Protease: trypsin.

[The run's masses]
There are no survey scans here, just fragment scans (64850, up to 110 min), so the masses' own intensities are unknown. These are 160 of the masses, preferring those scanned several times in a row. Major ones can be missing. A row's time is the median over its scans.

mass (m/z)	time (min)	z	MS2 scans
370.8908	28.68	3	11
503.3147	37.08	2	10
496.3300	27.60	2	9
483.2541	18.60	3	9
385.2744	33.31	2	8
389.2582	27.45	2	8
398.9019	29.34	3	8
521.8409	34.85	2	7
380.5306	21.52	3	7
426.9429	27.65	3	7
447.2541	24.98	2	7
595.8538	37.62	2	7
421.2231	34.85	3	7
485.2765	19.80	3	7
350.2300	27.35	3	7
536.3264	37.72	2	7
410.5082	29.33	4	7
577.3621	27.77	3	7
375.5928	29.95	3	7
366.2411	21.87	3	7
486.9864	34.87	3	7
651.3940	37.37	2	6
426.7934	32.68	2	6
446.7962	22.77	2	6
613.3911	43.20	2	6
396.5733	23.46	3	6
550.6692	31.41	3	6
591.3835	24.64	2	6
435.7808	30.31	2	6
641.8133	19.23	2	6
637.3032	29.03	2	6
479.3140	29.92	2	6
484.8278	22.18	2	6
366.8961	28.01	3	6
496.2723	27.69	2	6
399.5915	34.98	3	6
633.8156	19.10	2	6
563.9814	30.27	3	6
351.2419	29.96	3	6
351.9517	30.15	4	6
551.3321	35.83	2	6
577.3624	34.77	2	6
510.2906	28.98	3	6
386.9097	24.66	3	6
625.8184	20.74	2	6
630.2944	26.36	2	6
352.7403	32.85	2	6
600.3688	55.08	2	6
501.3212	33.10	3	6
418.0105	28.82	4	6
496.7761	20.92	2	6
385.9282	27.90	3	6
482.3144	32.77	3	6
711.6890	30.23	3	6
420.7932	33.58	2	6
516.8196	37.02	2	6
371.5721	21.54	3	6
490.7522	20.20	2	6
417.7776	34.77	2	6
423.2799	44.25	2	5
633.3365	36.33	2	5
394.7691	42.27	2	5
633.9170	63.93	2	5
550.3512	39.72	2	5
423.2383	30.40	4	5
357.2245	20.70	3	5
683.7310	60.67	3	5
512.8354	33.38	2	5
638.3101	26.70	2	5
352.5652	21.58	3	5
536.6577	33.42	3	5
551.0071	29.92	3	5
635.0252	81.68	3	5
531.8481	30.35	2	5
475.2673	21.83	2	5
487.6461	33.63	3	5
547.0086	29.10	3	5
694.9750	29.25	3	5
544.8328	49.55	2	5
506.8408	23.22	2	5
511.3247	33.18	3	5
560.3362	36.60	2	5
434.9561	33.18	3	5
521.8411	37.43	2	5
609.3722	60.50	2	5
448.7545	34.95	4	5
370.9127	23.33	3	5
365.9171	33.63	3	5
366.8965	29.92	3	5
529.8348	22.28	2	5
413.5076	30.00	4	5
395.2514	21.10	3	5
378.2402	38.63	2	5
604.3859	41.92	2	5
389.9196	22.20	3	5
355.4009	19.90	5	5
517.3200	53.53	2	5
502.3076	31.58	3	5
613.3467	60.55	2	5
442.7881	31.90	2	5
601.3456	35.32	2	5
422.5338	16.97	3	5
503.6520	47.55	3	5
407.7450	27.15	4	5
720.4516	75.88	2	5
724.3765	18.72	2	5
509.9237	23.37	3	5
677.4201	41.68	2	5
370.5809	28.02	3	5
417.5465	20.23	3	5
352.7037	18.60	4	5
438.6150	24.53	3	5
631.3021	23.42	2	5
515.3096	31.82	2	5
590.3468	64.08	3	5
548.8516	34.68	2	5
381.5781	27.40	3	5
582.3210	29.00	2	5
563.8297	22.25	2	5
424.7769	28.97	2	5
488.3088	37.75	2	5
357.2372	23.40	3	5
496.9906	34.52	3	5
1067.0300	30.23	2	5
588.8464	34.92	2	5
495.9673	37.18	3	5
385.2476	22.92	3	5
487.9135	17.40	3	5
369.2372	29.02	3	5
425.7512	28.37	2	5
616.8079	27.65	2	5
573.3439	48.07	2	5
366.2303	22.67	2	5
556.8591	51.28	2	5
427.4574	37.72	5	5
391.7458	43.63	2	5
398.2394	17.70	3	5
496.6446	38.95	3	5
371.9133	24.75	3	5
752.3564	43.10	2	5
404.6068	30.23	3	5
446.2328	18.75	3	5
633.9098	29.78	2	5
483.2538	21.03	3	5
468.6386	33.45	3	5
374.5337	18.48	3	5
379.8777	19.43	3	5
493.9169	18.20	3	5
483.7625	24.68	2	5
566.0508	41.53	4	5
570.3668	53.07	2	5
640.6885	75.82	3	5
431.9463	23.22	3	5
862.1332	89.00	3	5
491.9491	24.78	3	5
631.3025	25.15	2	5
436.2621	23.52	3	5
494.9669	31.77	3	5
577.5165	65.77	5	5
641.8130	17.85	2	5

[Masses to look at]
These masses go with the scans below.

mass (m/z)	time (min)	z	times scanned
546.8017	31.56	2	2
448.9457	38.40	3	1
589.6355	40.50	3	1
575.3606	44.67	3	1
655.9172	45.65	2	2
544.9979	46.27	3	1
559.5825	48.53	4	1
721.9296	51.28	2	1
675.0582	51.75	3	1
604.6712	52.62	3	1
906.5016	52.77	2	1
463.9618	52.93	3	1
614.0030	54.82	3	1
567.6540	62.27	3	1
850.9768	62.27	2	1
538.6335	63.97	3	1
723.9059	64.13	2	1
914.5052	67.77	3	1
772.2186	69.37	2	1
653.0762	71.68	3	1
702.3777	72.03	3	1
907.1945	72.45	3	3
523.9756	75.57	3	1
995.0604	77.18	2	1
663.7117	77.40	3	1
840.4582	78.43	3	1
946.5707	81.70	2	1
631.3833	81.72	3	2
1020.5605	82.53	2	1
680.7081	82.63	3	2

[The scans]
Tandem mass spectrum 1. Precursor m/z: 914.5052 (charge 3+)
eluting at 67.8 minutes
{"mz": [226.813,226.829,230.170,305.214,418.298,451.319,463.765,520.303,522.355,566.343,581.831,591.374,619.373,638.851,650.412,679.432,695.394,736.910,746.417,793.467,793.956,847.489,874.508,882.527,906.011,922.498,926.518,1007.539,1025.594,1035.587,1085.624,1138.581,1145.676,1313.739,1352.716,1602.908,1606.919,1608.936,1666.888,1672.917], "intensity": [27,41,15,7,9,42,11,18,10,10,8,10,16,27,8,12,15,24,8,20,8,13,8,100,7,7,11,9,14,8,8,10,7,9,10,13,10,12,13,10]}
Call: [TMTpro]-LHLEEVHNITIMGGQDQAK[TMTpro] (confidence 99%)
Ion assignments:
ion	m/z
cleaved tag	305.21
b1	418.30
y1	451.32
b5²⁺	463.77
y2	522.36
b7²⁺	581.83
b8²⁺	638.85
y3	650.41
b9²⁺	695.39
b10-H2O²⁺	736.91
b5	926.52
y7	1007.54
b6	1025.59
y8	1138.58
y10	1352.72

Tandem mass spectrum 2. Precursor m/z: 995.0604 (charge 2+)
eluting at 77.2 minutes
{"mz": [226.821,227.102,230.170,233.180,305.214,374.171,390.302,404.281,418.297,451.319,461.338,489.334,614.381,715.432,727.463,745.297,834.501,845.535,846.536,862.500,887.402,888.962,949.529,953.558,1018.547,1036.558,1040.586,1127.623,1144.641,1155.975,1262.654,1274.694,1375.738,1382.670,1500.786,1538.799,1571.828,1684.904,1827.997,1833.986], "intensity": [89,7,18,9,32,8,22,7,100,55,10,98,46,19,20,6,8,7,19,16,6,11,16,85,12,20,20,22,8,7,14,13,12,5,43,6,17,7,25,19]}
Call: [TMTpro]-LAPEFSSPEIYK[TMTpro] (confidence 99%)
Ion assignments:
ion	m/z
PE internal	227.10
cleaved tag	305.21
PEF internal	374.17
a1	390.30
b1	418.30
y1	451.32
a2	461.34
b2	489.33
y2	614.38
b4	715.43
y3	727.46
a5	834.50
b5	862.50
b6	949.53
y5	953.56
b7-H2O	1018.55
b7	1036.56
y6	1040.59
y7	1127.62
b9	1262.65
y8	1274.69
b10	1375.74
y10	1500.79
b11	1538.80
y11	1571.83

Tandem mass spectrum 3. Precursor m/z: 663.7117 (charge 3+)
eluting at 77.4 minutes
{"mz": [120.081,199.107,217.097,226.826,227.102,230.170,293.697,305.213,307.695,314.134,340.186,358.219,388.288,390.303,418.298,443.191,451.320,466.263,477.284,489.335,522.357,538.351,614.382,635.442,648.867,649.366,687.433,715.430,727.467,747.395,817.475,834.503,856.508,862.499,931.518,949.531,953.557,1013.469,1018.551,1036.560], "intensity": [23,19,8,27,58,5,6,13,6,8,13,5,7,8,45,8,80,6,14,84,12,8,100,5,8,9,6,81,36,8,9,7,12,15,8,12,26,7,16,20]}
Same neutral mass as scan 2, in a different charge state and at about the same time. Shared peaks include that scan's b4, b5, b6, b7, y1, y2, y3 and y5.
Call: [TMTpro]-LAPEFSSPEIYK[TMTpro] (confidence 99%)
Ion assignments:
ion	m/z
immonium F	120.08
PE-CO internal	199.11
PE internal	227.10
cleaved tag	305.21
y2²⁺	307.70
SPE internal	314.13
PEI internal	340.19
a1	390.30
b1	418.30
y1	451.32
y5²⁺	477.28
b2	489.34
y2	614.38
a4	687.43
b4	715.43
y3	727.47
a5	834.50
y4	856.51
b5	862.50
b6-H2O	931.52
b6	949.53
y5	953.56
b7-H2O	1018.55
b7	1036.56

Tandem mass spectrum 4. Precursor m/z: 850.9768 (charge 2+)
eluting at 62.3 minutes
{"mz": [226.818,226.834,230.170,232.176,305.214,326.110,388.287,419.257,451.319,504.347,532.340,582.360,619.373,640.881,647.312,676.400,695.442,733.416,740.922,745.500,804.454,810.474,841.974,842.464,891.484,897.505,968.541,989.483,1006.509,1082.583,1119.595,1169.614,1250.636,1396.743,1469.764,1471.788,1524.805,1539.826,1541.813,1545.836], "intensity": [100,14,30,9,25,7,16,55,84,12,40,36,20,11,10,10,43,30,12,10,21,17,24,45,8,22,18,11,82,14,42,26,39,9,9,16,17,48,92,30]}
Call: [TMTpro]-NLSNASDLMK[TMTpro] (confidence 99%)
Ion assignments:
ion	m/z
cleaved tag	305.21
b1	419.26
y1	451.32
a2	504.35
b2	532.34
y2	582.36
b3	619.37
y3	695.44
b4	733.42
b5	804.45
y4	810.47
precursor-H2O²⁺	841.97
precursor-NH3²⁺	842.46
b6	891.48
y5	897.51
y6	968.54
b7-NH3	989.48
b7	1006.51
y7	1082.58
b8	1119.60
y8	1169.61
b9	1250.64

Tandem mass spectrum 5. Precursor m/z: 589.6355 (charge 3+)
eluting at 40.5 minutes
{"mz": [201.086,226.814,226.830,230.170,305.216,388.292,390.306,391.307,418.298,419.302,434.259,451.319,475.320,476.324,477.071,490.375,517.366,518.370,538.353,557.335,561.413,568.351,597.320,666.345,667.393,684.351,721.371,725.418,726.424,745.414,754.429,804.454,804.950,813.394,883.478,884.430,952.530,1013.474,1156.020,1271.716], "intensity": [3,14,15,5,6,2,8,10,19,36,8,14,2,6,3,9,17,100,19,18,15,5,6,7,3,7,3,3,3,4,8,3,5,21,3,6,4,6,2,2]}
Call: [TMTpro]-EYSEAESESK[TMTpro] (confidence 99%)
Ion assignments:
ion	m/z
cleaved tag	305.22
b1	434.26
y1	451.32
y2	538.35
b2	597.32
b3-H2O	666.35
y3	667.39
b3	684.35
y4	754.43
b4	813.39
b5	884.43
b6	1013.47

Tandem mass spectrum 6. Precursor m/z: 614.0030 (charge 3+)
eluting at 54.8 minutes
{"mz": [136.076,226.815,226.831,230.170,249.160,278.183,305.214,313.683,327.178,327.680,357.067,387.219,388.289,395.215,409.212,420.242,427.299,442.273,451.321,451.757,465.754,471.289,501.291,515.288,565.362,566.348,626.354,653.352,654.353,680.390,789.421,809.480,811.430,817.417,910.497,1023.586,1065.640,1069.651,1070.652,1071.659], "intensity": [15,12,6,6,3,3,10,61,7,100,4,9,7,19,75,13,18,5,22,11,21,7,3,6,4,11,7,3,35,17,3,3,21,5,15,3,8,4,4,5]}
Call: [TMTpro]-S[Formyl]PHYIVMNDK[TMTpro] (confidence 90%)
Ion assignments:
ion	m/z
immonium Y	136.08
cleaved tag	305.21
b3²⁺	327.68
b4²⁺	409.21
b1	420.24
y1	451.32
b5²⁺	465.75
b6²⁺	515.29
y2	566.35
a3	626.35
y8-H2O²⁺	653.35
b3	654.35
y3	680.39
a4	789.42
y4	811.43
b4	817.42
y5	910.50
y6	1023.59

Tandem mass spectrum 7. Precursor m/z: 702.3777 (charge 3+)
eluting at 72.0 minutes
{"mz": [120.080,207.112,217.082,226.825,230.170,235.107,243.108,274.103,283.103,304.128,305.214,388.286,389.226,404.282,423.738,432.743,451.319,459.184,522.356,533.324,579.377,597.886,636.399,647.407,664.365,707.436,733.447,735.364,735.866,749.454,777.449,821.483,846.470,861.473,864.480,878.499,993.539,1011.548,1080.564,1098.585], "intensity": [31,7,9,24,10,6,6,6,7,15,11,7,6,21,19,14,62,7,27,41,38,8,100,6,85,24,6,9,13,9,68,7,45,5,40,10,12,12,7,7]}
Call: [TMTpro]-VEMISFSEGNAGGAK[TMTpro] (confidence 90%) or [TMTpro]-VEMLSFSEGNAGGAK[TMTpro] (confidence 5%)
Mass alone cannot separate the I and L versions.
Ion assignments, taking the likeliest candidate:
ion	m/z
immonium F	120.08
SF-CO internal	207.11
SE internal	217.08
SF internal	235.11
GNA internal	243.11
SEG internal	274.10
cleaved tag	305.21
b1	404.28
y1	451.32
y2	522.36
b2	533.32
y3	579.38
y4	636.40
b3	664.37
y5	707.44
a4	749.45
b4	777.45
y6	821.48
b5-H2O	846.47
y7-NH3	861.47
b5	864.48
y7	878.50
b6-H2O	993.54
b6	1011.55
b7-H2O	1080.56
b7	1098.59

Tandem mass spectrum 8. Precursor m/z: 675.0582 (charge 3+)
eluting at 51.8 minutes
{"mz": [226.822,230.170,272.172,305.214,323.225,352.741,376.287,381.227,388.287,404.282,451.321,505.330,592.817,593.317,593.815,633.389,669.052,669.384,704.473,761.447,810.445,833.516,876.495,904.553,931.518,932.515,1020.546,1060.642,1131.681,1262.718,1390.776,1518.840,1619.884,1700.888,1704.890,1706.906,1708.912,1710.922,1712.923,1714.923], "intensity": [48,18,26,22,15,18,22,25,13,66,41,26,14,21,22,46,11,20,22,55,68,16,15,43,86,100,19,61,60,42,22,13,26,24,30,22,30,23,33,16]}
Call: [TMTpro]-VTQQMAGVAEK[TMTpro]PR (confidence 99%)
Ion assignments:
ion	m/z
y2	272.17
cleaved tag	305.21
y3²⁺	352.74
a1	376.29
b1	404.28
b2	505.33
b3	633.39
precursor-H2O³⁺	669.05
precursor-NH3³⁺	669.38
y3	704.47
b4	761.45
y12²⁺	810.45
y4	833.52
b11²⁺	876.50
y5	904.55
b7	1020.55
y7	1060.64
y8	1131.68
y9	1262.72
y10	1390.78
y11	1518.84
y12	1619.88

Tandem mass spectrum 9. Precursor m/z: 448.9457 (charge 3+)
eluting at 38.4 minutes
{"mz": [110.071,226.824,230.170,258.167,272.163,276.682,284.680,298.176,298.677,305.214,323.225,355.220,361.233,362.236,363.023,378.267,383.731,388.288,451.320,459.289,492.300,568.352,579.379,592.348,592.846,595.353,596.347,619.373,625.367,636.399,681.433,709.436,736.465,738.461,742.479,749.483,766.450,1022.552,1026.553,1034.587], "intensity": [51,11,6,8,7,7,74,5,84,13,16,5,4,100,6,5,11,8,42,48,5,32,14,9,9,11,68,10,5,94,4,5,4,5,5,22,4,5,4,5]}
Call: [TMTpro]-GPHIGQK[TMTpro] (confidence 99%)
Ion assignments:
ion	m/z
immonium H	110.07
b3²⁺	298.68
cleaved tag	305.21
b4²⁺	355.22
b1	362.24
b5²⁺	383.73
y1	451.32
b2	459.29
y6²⁺	492.30
a3	568.35
y2	579.38
b3	596.35
y3-NH3	619.37
y3	636.40
a4	681.43
b4	709.44
a5	738.46
y4	749.48
b5	766.45

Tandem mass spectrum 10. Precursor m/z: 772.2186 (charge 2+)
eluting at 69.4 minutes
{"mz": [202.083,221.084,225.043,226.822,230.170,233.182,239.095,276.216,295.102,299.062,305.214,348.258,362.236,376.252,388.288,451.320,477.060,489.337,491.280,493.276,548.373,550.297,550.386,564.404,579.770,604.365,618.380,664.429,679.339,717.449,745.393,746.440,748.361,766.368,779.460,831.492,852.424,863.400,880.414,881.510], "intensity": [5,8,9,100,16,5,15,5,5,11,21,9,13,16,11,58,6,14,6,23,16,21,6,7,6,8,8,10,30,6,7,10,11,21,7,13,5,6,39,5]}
Call: no reliable match

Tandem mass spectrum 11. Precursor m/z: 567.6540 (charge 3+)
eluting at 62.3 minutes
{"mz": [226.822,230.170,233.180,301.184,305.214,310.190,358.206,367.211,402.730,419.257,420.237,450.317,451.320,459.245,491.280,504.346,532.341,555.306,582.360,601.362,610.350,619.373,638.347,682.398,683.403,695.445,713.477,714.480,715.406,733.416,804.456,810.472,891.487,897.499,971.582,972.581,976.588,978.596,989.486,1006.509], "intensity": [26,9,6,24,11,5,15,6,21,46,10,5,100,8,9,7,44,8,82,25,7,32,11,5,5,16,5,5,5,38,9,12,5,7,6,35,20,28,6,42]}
Same neutral mass as scan 4, in a different charge state and at about the same time. The peaks in common include scan 4's b5, b6, b7, y1, y2, y3, y4 and y5.
Call: [TMTpro]-NLSNASDLMK[TMTpro] (confidence 99%)
Ion assignments:
ion	m/z
cleaved tag	305.21
b1	419.26
y1	451.32
a2	504.35
b2	532.34
y2	582.36
b3-H2O	601.36
b3	619.37
y3	695.45
b4-H2O	715.41
b4	733.42
b5	804.46
y4	810.47
b6	891.49
y5	897.50
b7-NH3	989.49
b7	1006.51

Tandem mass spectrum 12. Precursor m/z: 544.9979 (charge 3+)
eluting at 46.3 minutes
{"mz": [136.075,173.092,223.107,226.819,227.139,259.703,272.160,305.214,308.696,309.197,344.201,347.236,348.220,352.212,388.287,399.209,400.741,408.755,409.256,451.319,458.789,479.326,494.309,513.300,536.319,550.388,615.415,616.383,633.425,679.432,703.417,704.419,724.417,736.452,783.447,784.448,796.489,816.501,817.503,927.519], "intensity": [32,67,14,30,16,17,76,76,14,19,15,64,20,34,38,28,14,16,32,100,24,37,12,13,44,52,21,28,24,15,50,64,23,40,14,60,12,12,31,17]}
Call: unassigned

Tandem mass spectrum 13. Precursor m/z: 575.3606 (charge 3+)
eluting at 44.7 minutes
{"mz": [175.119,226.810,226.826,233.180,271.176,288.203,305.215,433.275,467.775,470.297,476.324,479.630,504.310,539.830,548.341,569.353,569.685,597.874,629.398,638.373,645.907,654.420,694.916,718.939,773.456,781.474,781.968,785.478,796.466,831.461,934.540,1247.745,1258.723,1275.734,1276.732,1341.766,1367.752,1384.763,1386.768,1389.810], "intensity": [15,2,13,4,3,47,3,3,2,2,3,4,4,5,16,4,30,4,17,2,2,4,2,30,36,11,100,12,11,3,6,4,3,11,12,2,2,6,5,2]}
Call: [TMTpro]-K[TMTpro]RSDVIEIR (confidence 99%)
Ion assignments:
ion	m/z
y1	175.12
y2-NH3	271.18
y2	288.20
cleaved tag	305.22
b4-NH3²⁺	539.83
b4²⁺	548.34
precursor-H2O³⁺	569.35
precursor-NH3³⁺	569.69
b5²⁺	597.87
y5	629.40
b6-NH3²⁺	645.91
b6²⁺	654.42
b7²⁺	718.94
y7	831.46

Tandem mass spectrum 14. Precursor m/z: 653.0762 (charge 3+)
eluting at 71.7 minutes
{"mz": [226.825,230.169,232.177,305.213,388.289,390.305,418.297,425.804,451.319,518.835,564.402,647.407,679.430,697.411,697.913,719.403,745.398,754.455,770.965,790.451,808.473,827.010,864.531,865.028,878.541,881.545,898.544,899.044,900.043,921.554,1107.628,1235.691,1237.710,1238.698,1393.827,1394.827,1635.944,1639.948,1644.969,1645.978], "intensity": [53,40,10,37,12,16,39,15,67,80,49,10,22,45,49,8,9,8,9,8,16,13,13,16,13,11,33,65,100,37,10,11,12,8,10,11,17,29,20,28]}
Call: [TMTpro]-LK[TMTpro]ADIEDLK[TMTpro] (confidence 99%)
Ion assignments:
ion	m/z
cleaved tag	305.21
a1	390.31
b1	418.30
b2²⁺	425.80
y1	451.32
b4²⁺	518.84
y2	564.40
y3	679.43
b7²⁺	697.41
b7²⁺+i	697.91
y4	808.47
y5	921.55
y7	1107.63
b7	1393.83
b7+i	1394.83

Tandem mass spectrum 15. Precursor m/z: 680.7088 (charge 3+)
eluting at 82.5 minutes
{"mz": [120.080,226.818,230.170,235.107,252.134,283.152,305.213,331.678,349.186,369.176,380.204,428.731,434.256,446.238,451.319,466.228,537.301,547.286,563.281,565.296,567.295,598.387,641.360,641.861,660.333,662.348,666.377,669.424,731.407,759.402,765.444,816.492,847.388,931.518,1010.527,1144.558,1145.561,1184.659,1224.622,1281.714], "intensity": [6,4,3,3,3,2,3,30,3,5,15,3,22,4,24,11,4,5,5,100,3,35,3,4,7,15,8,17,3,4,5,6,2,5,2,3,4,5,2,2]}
Call: [TMTpro]-EMPPPPGVDFAFK[TMTpro] (confidence 99%)
Ion assignments:
ion	m/z
immonium F	120.08
PPG internal	252.13
cleaved tag	305.21
PPPG internal	349.19
PGVD internal	369.18
b1	434.26
PPPPG internal	446.24
y1	451.32
PPGVD internal	466.23
a2	537.30
b2-H2O	547.29
PPPGVD internal	563.28
b2	565.30
y2	598.39
y9²⁺	641.36
y9²⁺+i	641.86
b3	662.35
y3	669.42
a4	731.41
b4	759.40
y4	816.49
y5	931.52
b7	1010.53
y8	1184.66
b9	1224.62
y9	1281.71

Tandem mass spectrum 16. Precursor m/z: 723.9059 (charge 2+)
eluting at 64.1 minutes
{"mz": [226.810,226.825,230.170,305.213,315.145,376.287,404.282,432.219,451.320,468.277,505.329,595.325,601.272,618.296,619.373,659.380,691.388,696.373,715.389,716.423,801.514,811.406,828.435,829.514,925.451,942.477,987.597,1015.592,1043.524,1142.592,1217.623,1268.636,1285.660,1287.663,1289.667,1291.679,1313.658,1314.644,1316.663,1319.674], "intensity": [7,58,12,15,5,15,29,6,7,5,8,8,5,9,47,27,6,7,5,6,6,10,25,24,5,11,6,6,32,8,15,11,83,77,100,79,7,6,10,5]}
Call: [TMTpro]-VTNPLWQER (confidence 99%)
Ion assignments:
ion	m/z
cleaved tag	305.21
a1	376.29
b1	404.28
y3	432.22
b2	505.33
y4-NH3	601.27
y4	618.30
b3	619.37
precursor-NH3²⁺	715.39
b4	716.42
a5	801.51
y6-NH3	811.41
y6	828.44
b5	829.51
y7-NH3	925.45
y7	942.48
a6	987.60
b6	1015.59
y8	1043.52

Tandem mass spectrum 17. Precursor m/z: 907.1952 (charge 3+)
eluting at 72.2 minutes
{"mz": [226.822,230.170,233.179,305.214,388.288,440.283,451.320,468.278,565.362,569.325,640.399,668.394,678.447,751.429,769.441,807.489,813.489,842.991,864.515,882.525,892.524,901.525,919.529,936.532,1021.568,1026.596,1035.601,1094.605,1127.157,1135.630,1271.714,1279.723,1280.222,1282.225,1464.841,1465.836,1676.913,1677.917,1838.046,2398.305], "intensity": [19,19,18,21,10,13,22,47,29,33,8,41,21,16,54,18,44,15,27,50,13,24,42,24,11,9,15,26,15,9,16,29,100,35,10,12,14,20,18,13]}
Call: [TMTpro]-YTVTLPDGTK[TMTpro]VEELNK[TMTpro] (confidence 99%)
Ion assignments:
ion	m/z
cleaved tag	305.21
a1	440.28
y1	451.32
b1	468.28
y2	565.36
b2	569.33
a3	640.40
b3	668.39
y3	678.45
b4-H2O	751.43
b4	769.44
y4	807.49
y9²⁺	813.49
b10²⁺	842.99
b5-H2O	864.52
b5	882.53
b11²⁺	892.52
precursor-NH3³⁺	901.53
y11²⁺	919.53
y5	936.53
b13²⁺	1021.57
y13²⁺	1026.60
y6	1035.60
b7	1094.61
y11	1838.05

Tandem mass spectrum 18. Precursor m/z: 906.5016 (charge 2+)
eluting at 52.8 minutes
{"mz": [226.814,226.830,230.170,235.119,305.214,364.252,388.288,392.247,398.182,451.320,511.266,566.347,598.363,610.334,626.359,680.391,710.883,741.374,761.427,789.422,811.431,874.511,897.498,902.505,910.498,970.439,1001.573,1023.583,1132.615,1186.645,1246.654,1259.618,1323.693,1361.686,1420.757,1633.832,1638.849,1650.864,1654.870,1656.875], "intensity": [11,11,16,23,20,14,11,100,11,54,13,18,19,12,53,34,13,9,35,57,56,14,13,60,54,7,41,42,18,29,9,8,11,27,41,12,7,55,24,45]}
Against scan 6, this peptide measures about 28.00 Da lighter. Shared peaks include that scan's y1, y2, y3, y4, y5 and y6. Shifted by that mass: scan 6's b1 to 392.25, b3 to 626.36, b4 to 789.42.
Call: [TMTpro]-SPHYIVMNDK[TMTpro] (confidence 99%)
Ion assignments:
ion	m/z
PH internal	235.12
cleaved tag	305.21
a1	364.25
b1	392.25
PHY internal	398.18
y1	451.32
PHYI internal	511.27
y2	566.35
a3	598.36
PHYIV internal	610.33
b3	626.36
y3	680.39
y9²⁺	710.88
PHYIVM internal	741.37
a4	761.43
b4	789.42
y4	811.43
a5	874.51
precursor-H2O²⁺	897.50
b5	902.51
y5	910.50
b6	1001.57
y6	1023.58
b7	1132.62
y7	1186.65
b8	1246.65
y8	1323.69
b9	1361.69
y9	1420.76

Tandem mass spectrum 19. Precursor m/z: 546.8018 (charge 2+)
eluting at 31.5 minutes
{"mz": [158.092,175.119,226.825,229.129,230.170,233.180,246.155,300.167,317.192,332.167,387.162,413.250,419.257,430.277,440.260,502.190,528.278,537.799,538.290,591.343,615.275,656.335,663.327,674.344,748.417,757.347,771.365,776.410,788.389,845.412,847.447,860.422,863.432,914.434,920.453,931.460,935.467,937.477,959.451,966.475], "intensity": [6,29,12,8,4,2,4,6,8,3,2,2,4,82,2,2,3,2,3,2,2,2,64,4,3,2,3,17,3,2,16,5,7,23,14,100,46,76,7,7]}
Call: [TMTpro]-NEDIAAR (confidence 99%)
Ion assignments:
ion	m/z
y1-NH3	158.09
y1	175.12
y2-NH3	229.13
y2	246.16
y3-NH3	300.17
y3	317.19
y4-NH3	413.25
b1	419.26
y4	430.28
y5-NH3	528.28
precursor-H2O²⁺	537.80
precursor-NH3²⁺	538.29
y6-H2O	656.34
b3	663.33
y6	674.34
a4	748.42
b4	776.41
b5	847.45

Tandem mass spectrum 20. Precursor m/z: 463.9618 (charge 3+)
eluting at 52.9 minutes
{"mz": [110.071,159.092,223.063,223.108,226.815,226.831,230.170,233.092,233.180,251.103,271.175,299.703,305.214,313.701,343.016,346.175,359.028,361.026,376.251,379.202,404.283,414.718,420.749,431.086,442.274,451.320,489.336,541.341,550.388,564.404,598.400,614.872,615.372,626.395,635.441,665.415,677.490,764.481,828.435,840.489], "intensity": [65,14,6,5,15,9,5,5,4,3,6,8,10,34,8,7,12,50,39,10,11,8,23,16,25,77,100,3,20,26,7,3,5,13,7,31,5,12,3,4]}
Call: [TMTpro]-ALHVDVK[TMTpro] (confidence 99%)
Ion assignments:
ion	m/z
immonium H	110.07
cleaved tag	305.21
b3²⁺	313.70
b1	376.25
b5²⁺	420.75
y5-H2O²⁺	442.27
y1	451.32
b2	489.34
y2	550.39
a3	598.40
b3	626.40
y3	665.42
y4	764.48
b5	840.49

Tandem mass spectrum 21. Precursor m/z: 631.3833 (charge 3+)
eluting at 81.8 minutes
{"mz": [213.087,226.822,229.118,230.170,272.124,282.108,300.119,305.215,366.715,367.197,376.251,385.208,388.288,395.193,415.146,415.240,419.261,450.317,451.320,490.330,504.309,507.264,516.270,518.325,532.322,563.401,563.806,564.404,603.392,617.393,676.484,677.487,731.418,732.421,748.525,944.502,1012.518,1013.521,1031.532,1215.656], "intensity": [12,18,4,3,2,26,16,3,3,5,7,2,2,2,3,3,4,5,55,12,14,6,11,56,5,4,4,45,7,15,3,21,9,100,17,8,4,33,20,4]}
Call: [TMTpro]-AQLDPDSIALLK[TMTpro] (confidence 99%)
Ion assignments:
ion	m/z
DP internal	213.09
LD internal	229.12
PDS-H2O internal	282.11
PDS internal	300.12
cleaved tag	305.22
b1	376.25
DPDS internal	415.15
y1	451.32
b2	504.31
y2	564.40
b3	617.39
y3	677.49
b4	732.42
y4	748.53
b6	944.50
b7-H2O	1013.52
b7	1031.53
b9	1215.66

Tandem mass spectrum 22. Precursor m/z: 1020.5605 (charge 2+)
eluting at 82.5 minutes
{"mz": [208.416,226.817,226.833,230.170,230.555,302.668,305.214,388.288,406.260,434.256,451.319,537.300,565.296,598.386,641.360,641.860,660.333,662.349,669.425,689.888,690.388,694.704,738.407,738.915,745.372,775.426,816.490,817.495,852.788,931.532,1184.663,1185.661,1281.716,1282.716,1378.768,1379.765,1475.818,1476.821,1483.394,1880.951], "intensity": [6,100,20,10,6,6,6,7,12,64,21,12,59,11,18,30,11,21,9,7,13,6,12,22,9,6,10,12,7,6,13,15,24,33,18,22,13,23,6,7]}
Same neutral mass as scan 15, at another charge and at about the same time. Recurring here: scan 15's b3, y1, y2, y3, y4, y8, y9 and y9²⁺.
Call: [TMTpro]-EMPPPPGVDFAFK[TMTpro] (confidence 99%)
Ion assignments:
ion	m/z
cleaved tag	305.21
a1	406.26
b1	434.26
y1	451.32
a2	537.30
b2	565.30
y2	598.39
y9²⁺	641.36
b3	662.35
y3	669.43
y10²⁺	689.89
y11²⁺	738.41
y4	816.49
y8	1184.66
y8+i	1185.66
y9	1281.72
y9+i	1282.72
y10	1378.77
y10+i	1379.77
y11	1475.82
y11+i	1476.82

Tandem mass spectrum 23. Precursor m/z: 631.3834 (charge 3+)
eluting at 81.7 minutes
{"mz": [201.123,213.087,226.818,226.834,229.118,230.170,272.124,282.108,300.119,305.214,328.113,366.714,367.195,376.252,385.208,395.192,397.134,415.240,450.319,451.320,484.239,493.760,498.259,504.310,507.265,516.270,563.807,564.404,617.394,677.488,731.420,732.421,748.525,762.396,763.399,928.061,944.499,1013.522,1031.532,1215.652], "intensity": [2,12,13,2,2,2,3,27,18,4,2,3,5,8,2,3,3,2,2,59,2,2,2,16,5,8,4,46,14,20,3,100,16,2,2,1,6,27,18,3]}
Same precursor as scan 21 and at about the same time. The peaks in common include that scan's b4, b6, b7, b9, y1, y2, y3 and y4.
Call: [TMTpro]-AQLDPDSIALLK[TMTpro] (confidence 99%)
Ion assignments:
ion	m/z
SI internal	201.12
DP internal	213.09
LD internal	229.12
PDS-H2O internal	282.11
PDS internal	300.12
cleaved tag	305.21
DPD internal	328.11
b1	376.25
y1	451.32
PDSIA internal	484.24
b2	504.31
y2	564.40
b3	617.39
y3	677.49
b4	732.42
y4	748.53
b6	944.50
b7-H2O	1013.52
b7	1031.53
b9	1215.65

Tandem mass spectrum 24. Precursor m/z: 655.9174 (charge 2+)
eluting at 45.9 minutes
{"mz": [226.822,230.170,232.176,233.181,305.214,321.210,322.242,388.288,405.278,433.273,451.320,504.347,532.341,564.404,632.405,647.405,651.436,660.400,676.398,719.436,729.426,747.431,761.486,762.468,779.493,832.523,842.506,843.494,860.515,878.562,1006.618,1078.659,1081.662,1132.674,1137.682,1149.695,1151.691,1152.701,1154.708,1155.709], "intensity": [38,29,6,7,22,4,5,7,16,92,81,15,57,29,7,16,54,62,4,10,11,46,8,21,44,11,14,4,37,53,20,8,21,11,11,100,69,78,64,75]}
Call: [TMTpro]-QVAGSLK[TMTpro] (confidence 98%)
Ion assignments:
ion	m/z
cleaved tag	305.21
a1	405.28
b1	433.27
y1	451.32
a2	504.35
b2	532.34
y2	564.40
a4	632.41
precursor-NH3²⁺	647.41
y3	651.44
b4	660.40
a5	719.44
b5-H2O	729.43
b5	747.43
y5-H2O	761.49
y5-NH3	762.47
y5	779.49
a6	832.52
b6-H2O	842.51
b6-NH3	843.49
b6	860.52
y6	878.56

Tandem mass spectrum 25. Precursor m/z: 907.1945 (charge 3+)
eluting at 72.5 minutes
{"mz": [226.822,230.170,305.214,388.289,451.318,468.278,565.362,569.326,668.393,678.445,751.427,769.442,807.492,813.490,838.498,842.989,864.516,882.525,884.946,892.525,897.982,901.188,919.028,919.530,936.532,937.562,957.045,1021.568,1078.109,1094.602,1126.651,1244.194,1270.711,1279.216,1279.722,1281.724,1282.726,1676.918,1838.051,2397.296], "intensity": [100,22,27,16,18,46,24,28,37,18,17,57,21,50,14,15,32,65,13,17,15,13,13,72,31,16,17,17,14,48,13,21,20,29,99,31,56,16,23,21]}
Same precursor as scan 17 and at about the same time. The peaks in common include scan 17's y1, y2, y3, y4, y5, y9²⁺, y11 and y11²⁺.
Call: [TMTpro]-YTVTLPDGTK[TMTpro]VEELNK[TMTpro] (confidence 99%)
Ion assignments:
ion	m/z
cleaved tag	305.21
y1	451.32
b1	468.28
y2	565.36
b2	569.33
b3	668.39
y3	678.45
b4-H2O	751.43
b4	769.44
y4	807.49
y9²⁺	813.49
b10²⁺	842.99
b5-H2O	864.52
b5	882.53
b11²⁺	892.53
precursor-H2O³⁺	901.19
y11²⁺	919.53
y5	936.53
b12²⁺	957.05
b13²⁺	1021.57
b14²⁺	1078.11
b7	1094.60
y15²⁺	1126.65
y11	1838.05

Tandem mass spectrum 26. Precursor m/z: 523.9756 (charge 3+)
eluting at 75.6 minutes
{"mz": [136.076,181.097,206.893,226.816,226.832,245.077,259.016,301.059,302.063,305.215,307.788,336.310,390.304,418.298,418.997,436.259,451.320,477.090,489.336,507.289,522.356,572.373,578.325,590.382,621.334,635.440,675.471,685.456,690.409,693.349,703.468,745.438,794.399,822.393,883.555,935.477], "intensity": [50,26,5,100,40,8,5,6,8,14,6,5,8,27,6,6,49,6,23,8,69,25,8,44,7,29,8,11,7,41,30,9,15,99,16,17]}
Call: [TMTpro]-SWDEIIAK[TMTpro] (confidence 99%)
Ion assignments:
ion	m/z
cleaved tag	305.22
y1	451.32
y2	522.36
b2	578.33
y3	635.44
b3	693.35
a4	794.40
b4	822.39
b5	935.48

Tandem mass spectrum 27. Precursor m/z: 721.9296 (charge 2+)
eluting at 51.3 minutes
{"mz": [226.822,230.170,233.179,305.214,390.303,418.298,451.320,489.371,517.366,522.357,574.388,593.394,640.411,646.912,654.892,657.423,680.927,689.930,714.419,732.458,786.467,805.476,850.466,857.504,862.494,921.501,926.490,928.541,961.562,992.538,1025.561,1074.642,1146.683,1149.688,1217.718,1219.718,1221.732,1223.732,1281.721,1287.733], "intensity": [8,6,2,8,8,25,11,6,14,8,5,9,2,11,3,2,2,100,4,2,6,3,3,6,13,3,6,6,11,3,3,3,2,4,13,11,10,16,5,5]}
Call: [TMTpro]-LVGM[Oxidation]EAAK[TMTpro] (confidence 99%)
Ion assignments:
ion	m/z
cleaved tag	305.21
a1	390.30
b1	418.30
y1	451.32
a2	489.37
b2	517.37
y2	522.36
b3	574.39
y3	593.39
b4-CH4SO	657.42
precursor-CH4SO²⁺	689.93
b5-CH4SO	786.47
y5-CH4SO	805.48
b5	850.47
b6-CH4SO	857.50
y6-CH4SO	862.49
b6	921.50
y6	926.49
b7-CH4SO	928.54
y7-CH4SO	961.56
b7	992.54
y7	1025.56

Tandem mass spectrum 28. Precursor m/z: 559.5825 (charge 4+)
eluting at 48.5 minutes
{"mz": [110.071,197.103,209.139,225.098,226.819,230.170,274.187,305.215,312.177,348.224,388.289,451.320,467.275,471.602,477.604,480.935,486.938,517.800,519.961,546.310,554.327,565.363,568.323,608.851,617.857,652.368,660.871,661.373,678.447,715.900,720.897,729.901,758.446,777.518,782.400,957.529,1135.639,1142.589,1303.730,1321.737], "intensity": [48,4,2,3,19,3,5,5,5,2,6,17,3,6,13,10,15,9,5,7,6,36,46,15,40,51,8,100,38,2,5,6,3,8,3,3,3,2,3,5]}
Call: [TMTpro]-RANVSTTTVSHVINK[TMTpro] (confidence 99%)
Ion assignments:
ion	m/z
immonium H	110.07
SH-CO internal	197.10
SH internal	225.10
cleaved tag	305.22
y1	451.32
b6²⁺	467.28
b11³⁺	486.94
b7²⁺	517.80
b12³⁺	519.96
y2	565.36
b8²⁺	568.32
b9-H2O²⁺	608.85
b9²⁺	617.86
b10-H2O²⁺	652.37
b10²⁺	661.37
y3	678.45
b11-H2O²⁺	720.90
b11²⁺	729.90
y4	777.52
b8	1135.64
b10-H2O	1303.73
b10	1321.74

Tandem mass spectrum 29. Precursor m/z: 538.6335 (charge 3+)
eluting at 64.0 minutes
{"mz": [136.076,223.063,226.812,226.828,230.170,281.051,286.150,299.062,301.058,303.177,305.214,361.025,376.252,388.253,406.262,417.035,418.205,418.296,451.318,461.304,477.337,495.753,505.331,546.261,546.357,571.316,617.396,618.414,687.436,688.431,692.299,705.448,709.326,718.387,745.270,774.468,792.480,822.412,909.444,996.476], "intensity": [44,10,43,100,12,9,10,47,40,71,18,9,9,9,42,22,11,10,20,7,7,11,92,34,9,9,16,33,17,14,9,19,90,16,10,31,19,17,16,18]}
Call: [TMTpro]-TVLSSIYQDQR (confidence 99%)
Ion assignments:
ion	m/z
immonium Y	136.08
y2-NH3	286.15
y2	303.18
cleaved tag	305.21
b1	406.26
y3	418.21
a2	477.34
b2	505.33
y4	546.26
b3	618.41
b4-H2O	687.44
y5-NH3	692.30
b4	705.45
y5	709.33
b5-H2O	774.47
b5	792.48
y6	822.41
y7	909.44
y8	996.48

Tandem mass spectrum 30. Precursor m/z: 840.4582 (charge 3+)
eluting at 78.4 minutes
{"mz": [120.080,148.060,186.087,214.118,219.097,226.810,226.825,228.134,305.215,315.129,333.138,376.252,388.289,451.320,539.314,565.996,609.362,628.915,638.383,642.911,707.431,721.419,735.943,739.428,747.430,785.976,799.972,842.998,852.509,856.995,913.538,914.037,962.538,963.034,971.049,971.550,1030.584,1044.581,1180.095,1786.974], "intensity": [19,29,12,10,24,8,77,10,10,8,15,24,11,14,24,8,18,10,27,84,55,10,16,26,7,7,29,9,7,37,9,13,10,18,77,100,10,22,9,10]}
Call: [TMTpro]-AYVTLK[TMTpro]EGQNLDFVGGAE (confidence 99%)
Ion assignments:
ion	m/z
immonium F	120.08
y1	148.06
GQ internal	186.09
VGG internal	214.12
y2	219.10
NL internal	228.13
cleaved tag	305.22
y4-H2O	315.13
y4	333.14
b1	376.25
b2	539.31
b3	638.38
b6²⁺	642.91
b7²⁺	707.43
b4-H2O	721.42
b8²⁺	735.94
b4	739.43
K[TMTpro]EGQ internal	747.43
b9²⁺	799.97
b5	852.51
b10²⁺	857.00
b11²⁺	913.54
b11²⁺+i	914.04
b12-NH3²⁺	962.54
b12-NH3²⁺+i	963.03
b12²⁺	971.05
b12²⁺+i	971.55
b13²⁺	1044.58

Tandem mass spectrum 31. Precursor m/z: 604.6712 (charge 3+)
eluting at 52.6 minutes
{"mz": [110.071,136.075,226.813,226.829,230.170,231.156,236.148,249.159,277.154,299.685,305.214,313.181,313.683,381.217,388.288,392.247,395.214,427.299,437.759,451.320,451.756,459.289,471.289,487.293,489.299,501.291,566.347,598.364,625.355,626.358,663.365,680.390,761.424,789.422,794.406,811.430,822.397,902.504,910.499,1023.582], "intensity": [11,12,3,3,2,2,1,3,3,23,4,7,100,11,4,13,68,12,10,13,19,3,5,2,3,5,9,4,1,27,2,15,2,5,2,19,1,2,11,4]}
Same neutral mass as scan 18, in a different charge state and at about the same time. Recurring here: scan 18's b4, b5, y1, y2, y3, y4, y5 and y6.
Call: [TMTpro]-SPHYIVMNDK[TMTpro] (confidence 99%)
Ion assignments:
ion	m/z
immonium H	110.07
immonium Y	136.08
YI-CO internal	249.16
YI internal	277.15
cleaved tag	305.21
b3²⁺	313.68
b1	392.25
b4²⁺	395.21
y1	451.32
b5²⁺	451.76
b2-H2O	471.29
b2	489.30
b6²⁺	501.29
y2	566.35
a3	598.36
b3	626.36
y3-NH3	663.37
y3	680.39
a4	761.42
b4	789.42
y4-NH3	794.41
y4	811.43
b5	902.50
y5	910.50
y6	1023.58

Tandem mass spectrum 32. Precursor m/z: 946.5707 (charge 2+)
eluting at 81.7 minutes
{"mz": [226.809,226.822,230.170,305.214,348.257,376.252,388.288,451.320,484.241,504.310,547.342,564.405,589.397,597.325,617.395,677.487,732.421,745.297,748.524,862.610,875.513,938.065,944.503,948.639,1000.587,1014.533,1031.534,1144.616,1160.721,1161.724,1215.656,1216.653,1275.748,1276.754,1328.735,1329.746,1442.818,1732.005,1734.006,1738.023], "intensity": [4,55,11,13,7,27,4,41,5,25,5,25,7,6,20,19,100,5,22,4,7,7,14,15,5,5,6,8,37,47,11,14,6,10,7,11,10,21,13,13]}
Same neutral mass as scan 21, in a different charge state and at about the same time. Shared peaks include that scan's b4, b6, b7, b9, y1, y2, y3 and y4.
Call: [TMTpro]-AQLDPDSIALLK[TMTpro] (confidence 99%)
Ion assignments:
ion	m/z
cleaved tag	305.21
a1	348.26
b1	376.25
y1	451.32
PDSIA internal	484.24
b2	504.31
y2	564.41
a3	589.40
PDSIAL internal	597.33
b3	617.40
y3	677.49
b4	732.42
y4	748.52
precursor-NH3²⁺	938.07
b6	944.50
y6	948.64
b7	1031.53
b8	1144.62
y8	1160.72
y8+i	1161.72
b9	1215.66
b9+i	1216.65
y9	1275.75
b10	1328.74

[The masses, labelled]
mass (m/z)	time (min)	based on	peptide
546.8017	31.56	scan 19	[TMTpro]-NEDIAAR
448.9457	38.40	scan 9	[TMTpro]-GPHIGQK[TMTpro]
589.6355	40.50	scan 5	[TMTpro]-EYSEAESESK[TMTpro]
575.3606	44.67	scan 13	[TMTpro]-K[TMTpro]RSDVIEIR
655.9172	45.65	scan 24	[TMTpro]-QVAGSLK[TMTpro]
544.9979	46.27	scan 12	unlabelled
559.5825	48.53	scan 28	[TMTpro]-RANVSTTTVSHVINK[TMTpro]
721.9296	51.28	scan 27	[TMTpro]-LVGM[Oxidation]EAAK[TMTpro]
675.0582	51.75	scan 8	[TMTpro]-VTQQMAGVAEK[TMTpro]PR
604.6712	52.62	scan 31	[TMTpro]-SPHYIVMNDK[TMTpro]
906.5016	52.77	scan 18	[TMTpro]-SPHYIVMNDK[TMTpro]
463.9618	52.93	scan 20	[TMTpro]-ALHVDVK[TMTpro]
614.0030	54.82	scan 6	[TMTpro]-S[Formyl]PHYIVMNDK[TMTpro]
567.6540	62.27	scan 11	[TMTpro]-NLSNASDLMK[TMTpro]
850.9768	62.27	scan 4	[TMTpro]-NLSNASDLMK[TMTpro]
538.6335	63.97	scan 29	[TMTpro]-TVLSSIYQDQR
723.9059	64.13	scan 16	[TMTpro]-VTNPLWQER
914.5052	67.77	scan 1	[TMTpro]-LHLEEVHNITIMGGQDQAK[TMTpro]
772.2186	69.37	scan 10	unlabelled
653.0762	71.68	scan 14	[TMTpro]-LK[TMTpro]ADIEDLK[TMTpro]
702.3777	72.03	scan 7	[TMTpro]-VEMISFSEGNAGGAK[TMTpro]
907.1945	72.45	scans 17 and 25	[TMTpro]-YTVTLPDGTK[TMTpro]VEELNK[TMTpro]
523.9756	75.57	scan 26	[TMTpro]-SWDEIIAK[TMTpro]
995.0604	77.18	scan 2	[TMTpro]-LAPEFSSPEIYK[TMTpro]
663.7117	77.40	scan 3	[TMTpro]-LAPEFSSPEIYK[TMTpro]
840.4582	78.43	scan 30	[TMTpro]-AYVTLK[TMTpro]EGQNLDFVGGAE
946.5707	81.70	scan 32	[TMTpro]-AQLDPDSIALLK[TMTpro]
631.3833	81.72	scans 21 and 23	[TMTpro]-AQLDPDSIALLK[TMTpro]
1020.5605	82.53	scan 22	[TMTpro]-EMPPPPGVDFAFK[TMTpro]
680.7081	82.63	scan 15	[TMTpro]-EMPPPPGVDFAFK[TMTpro]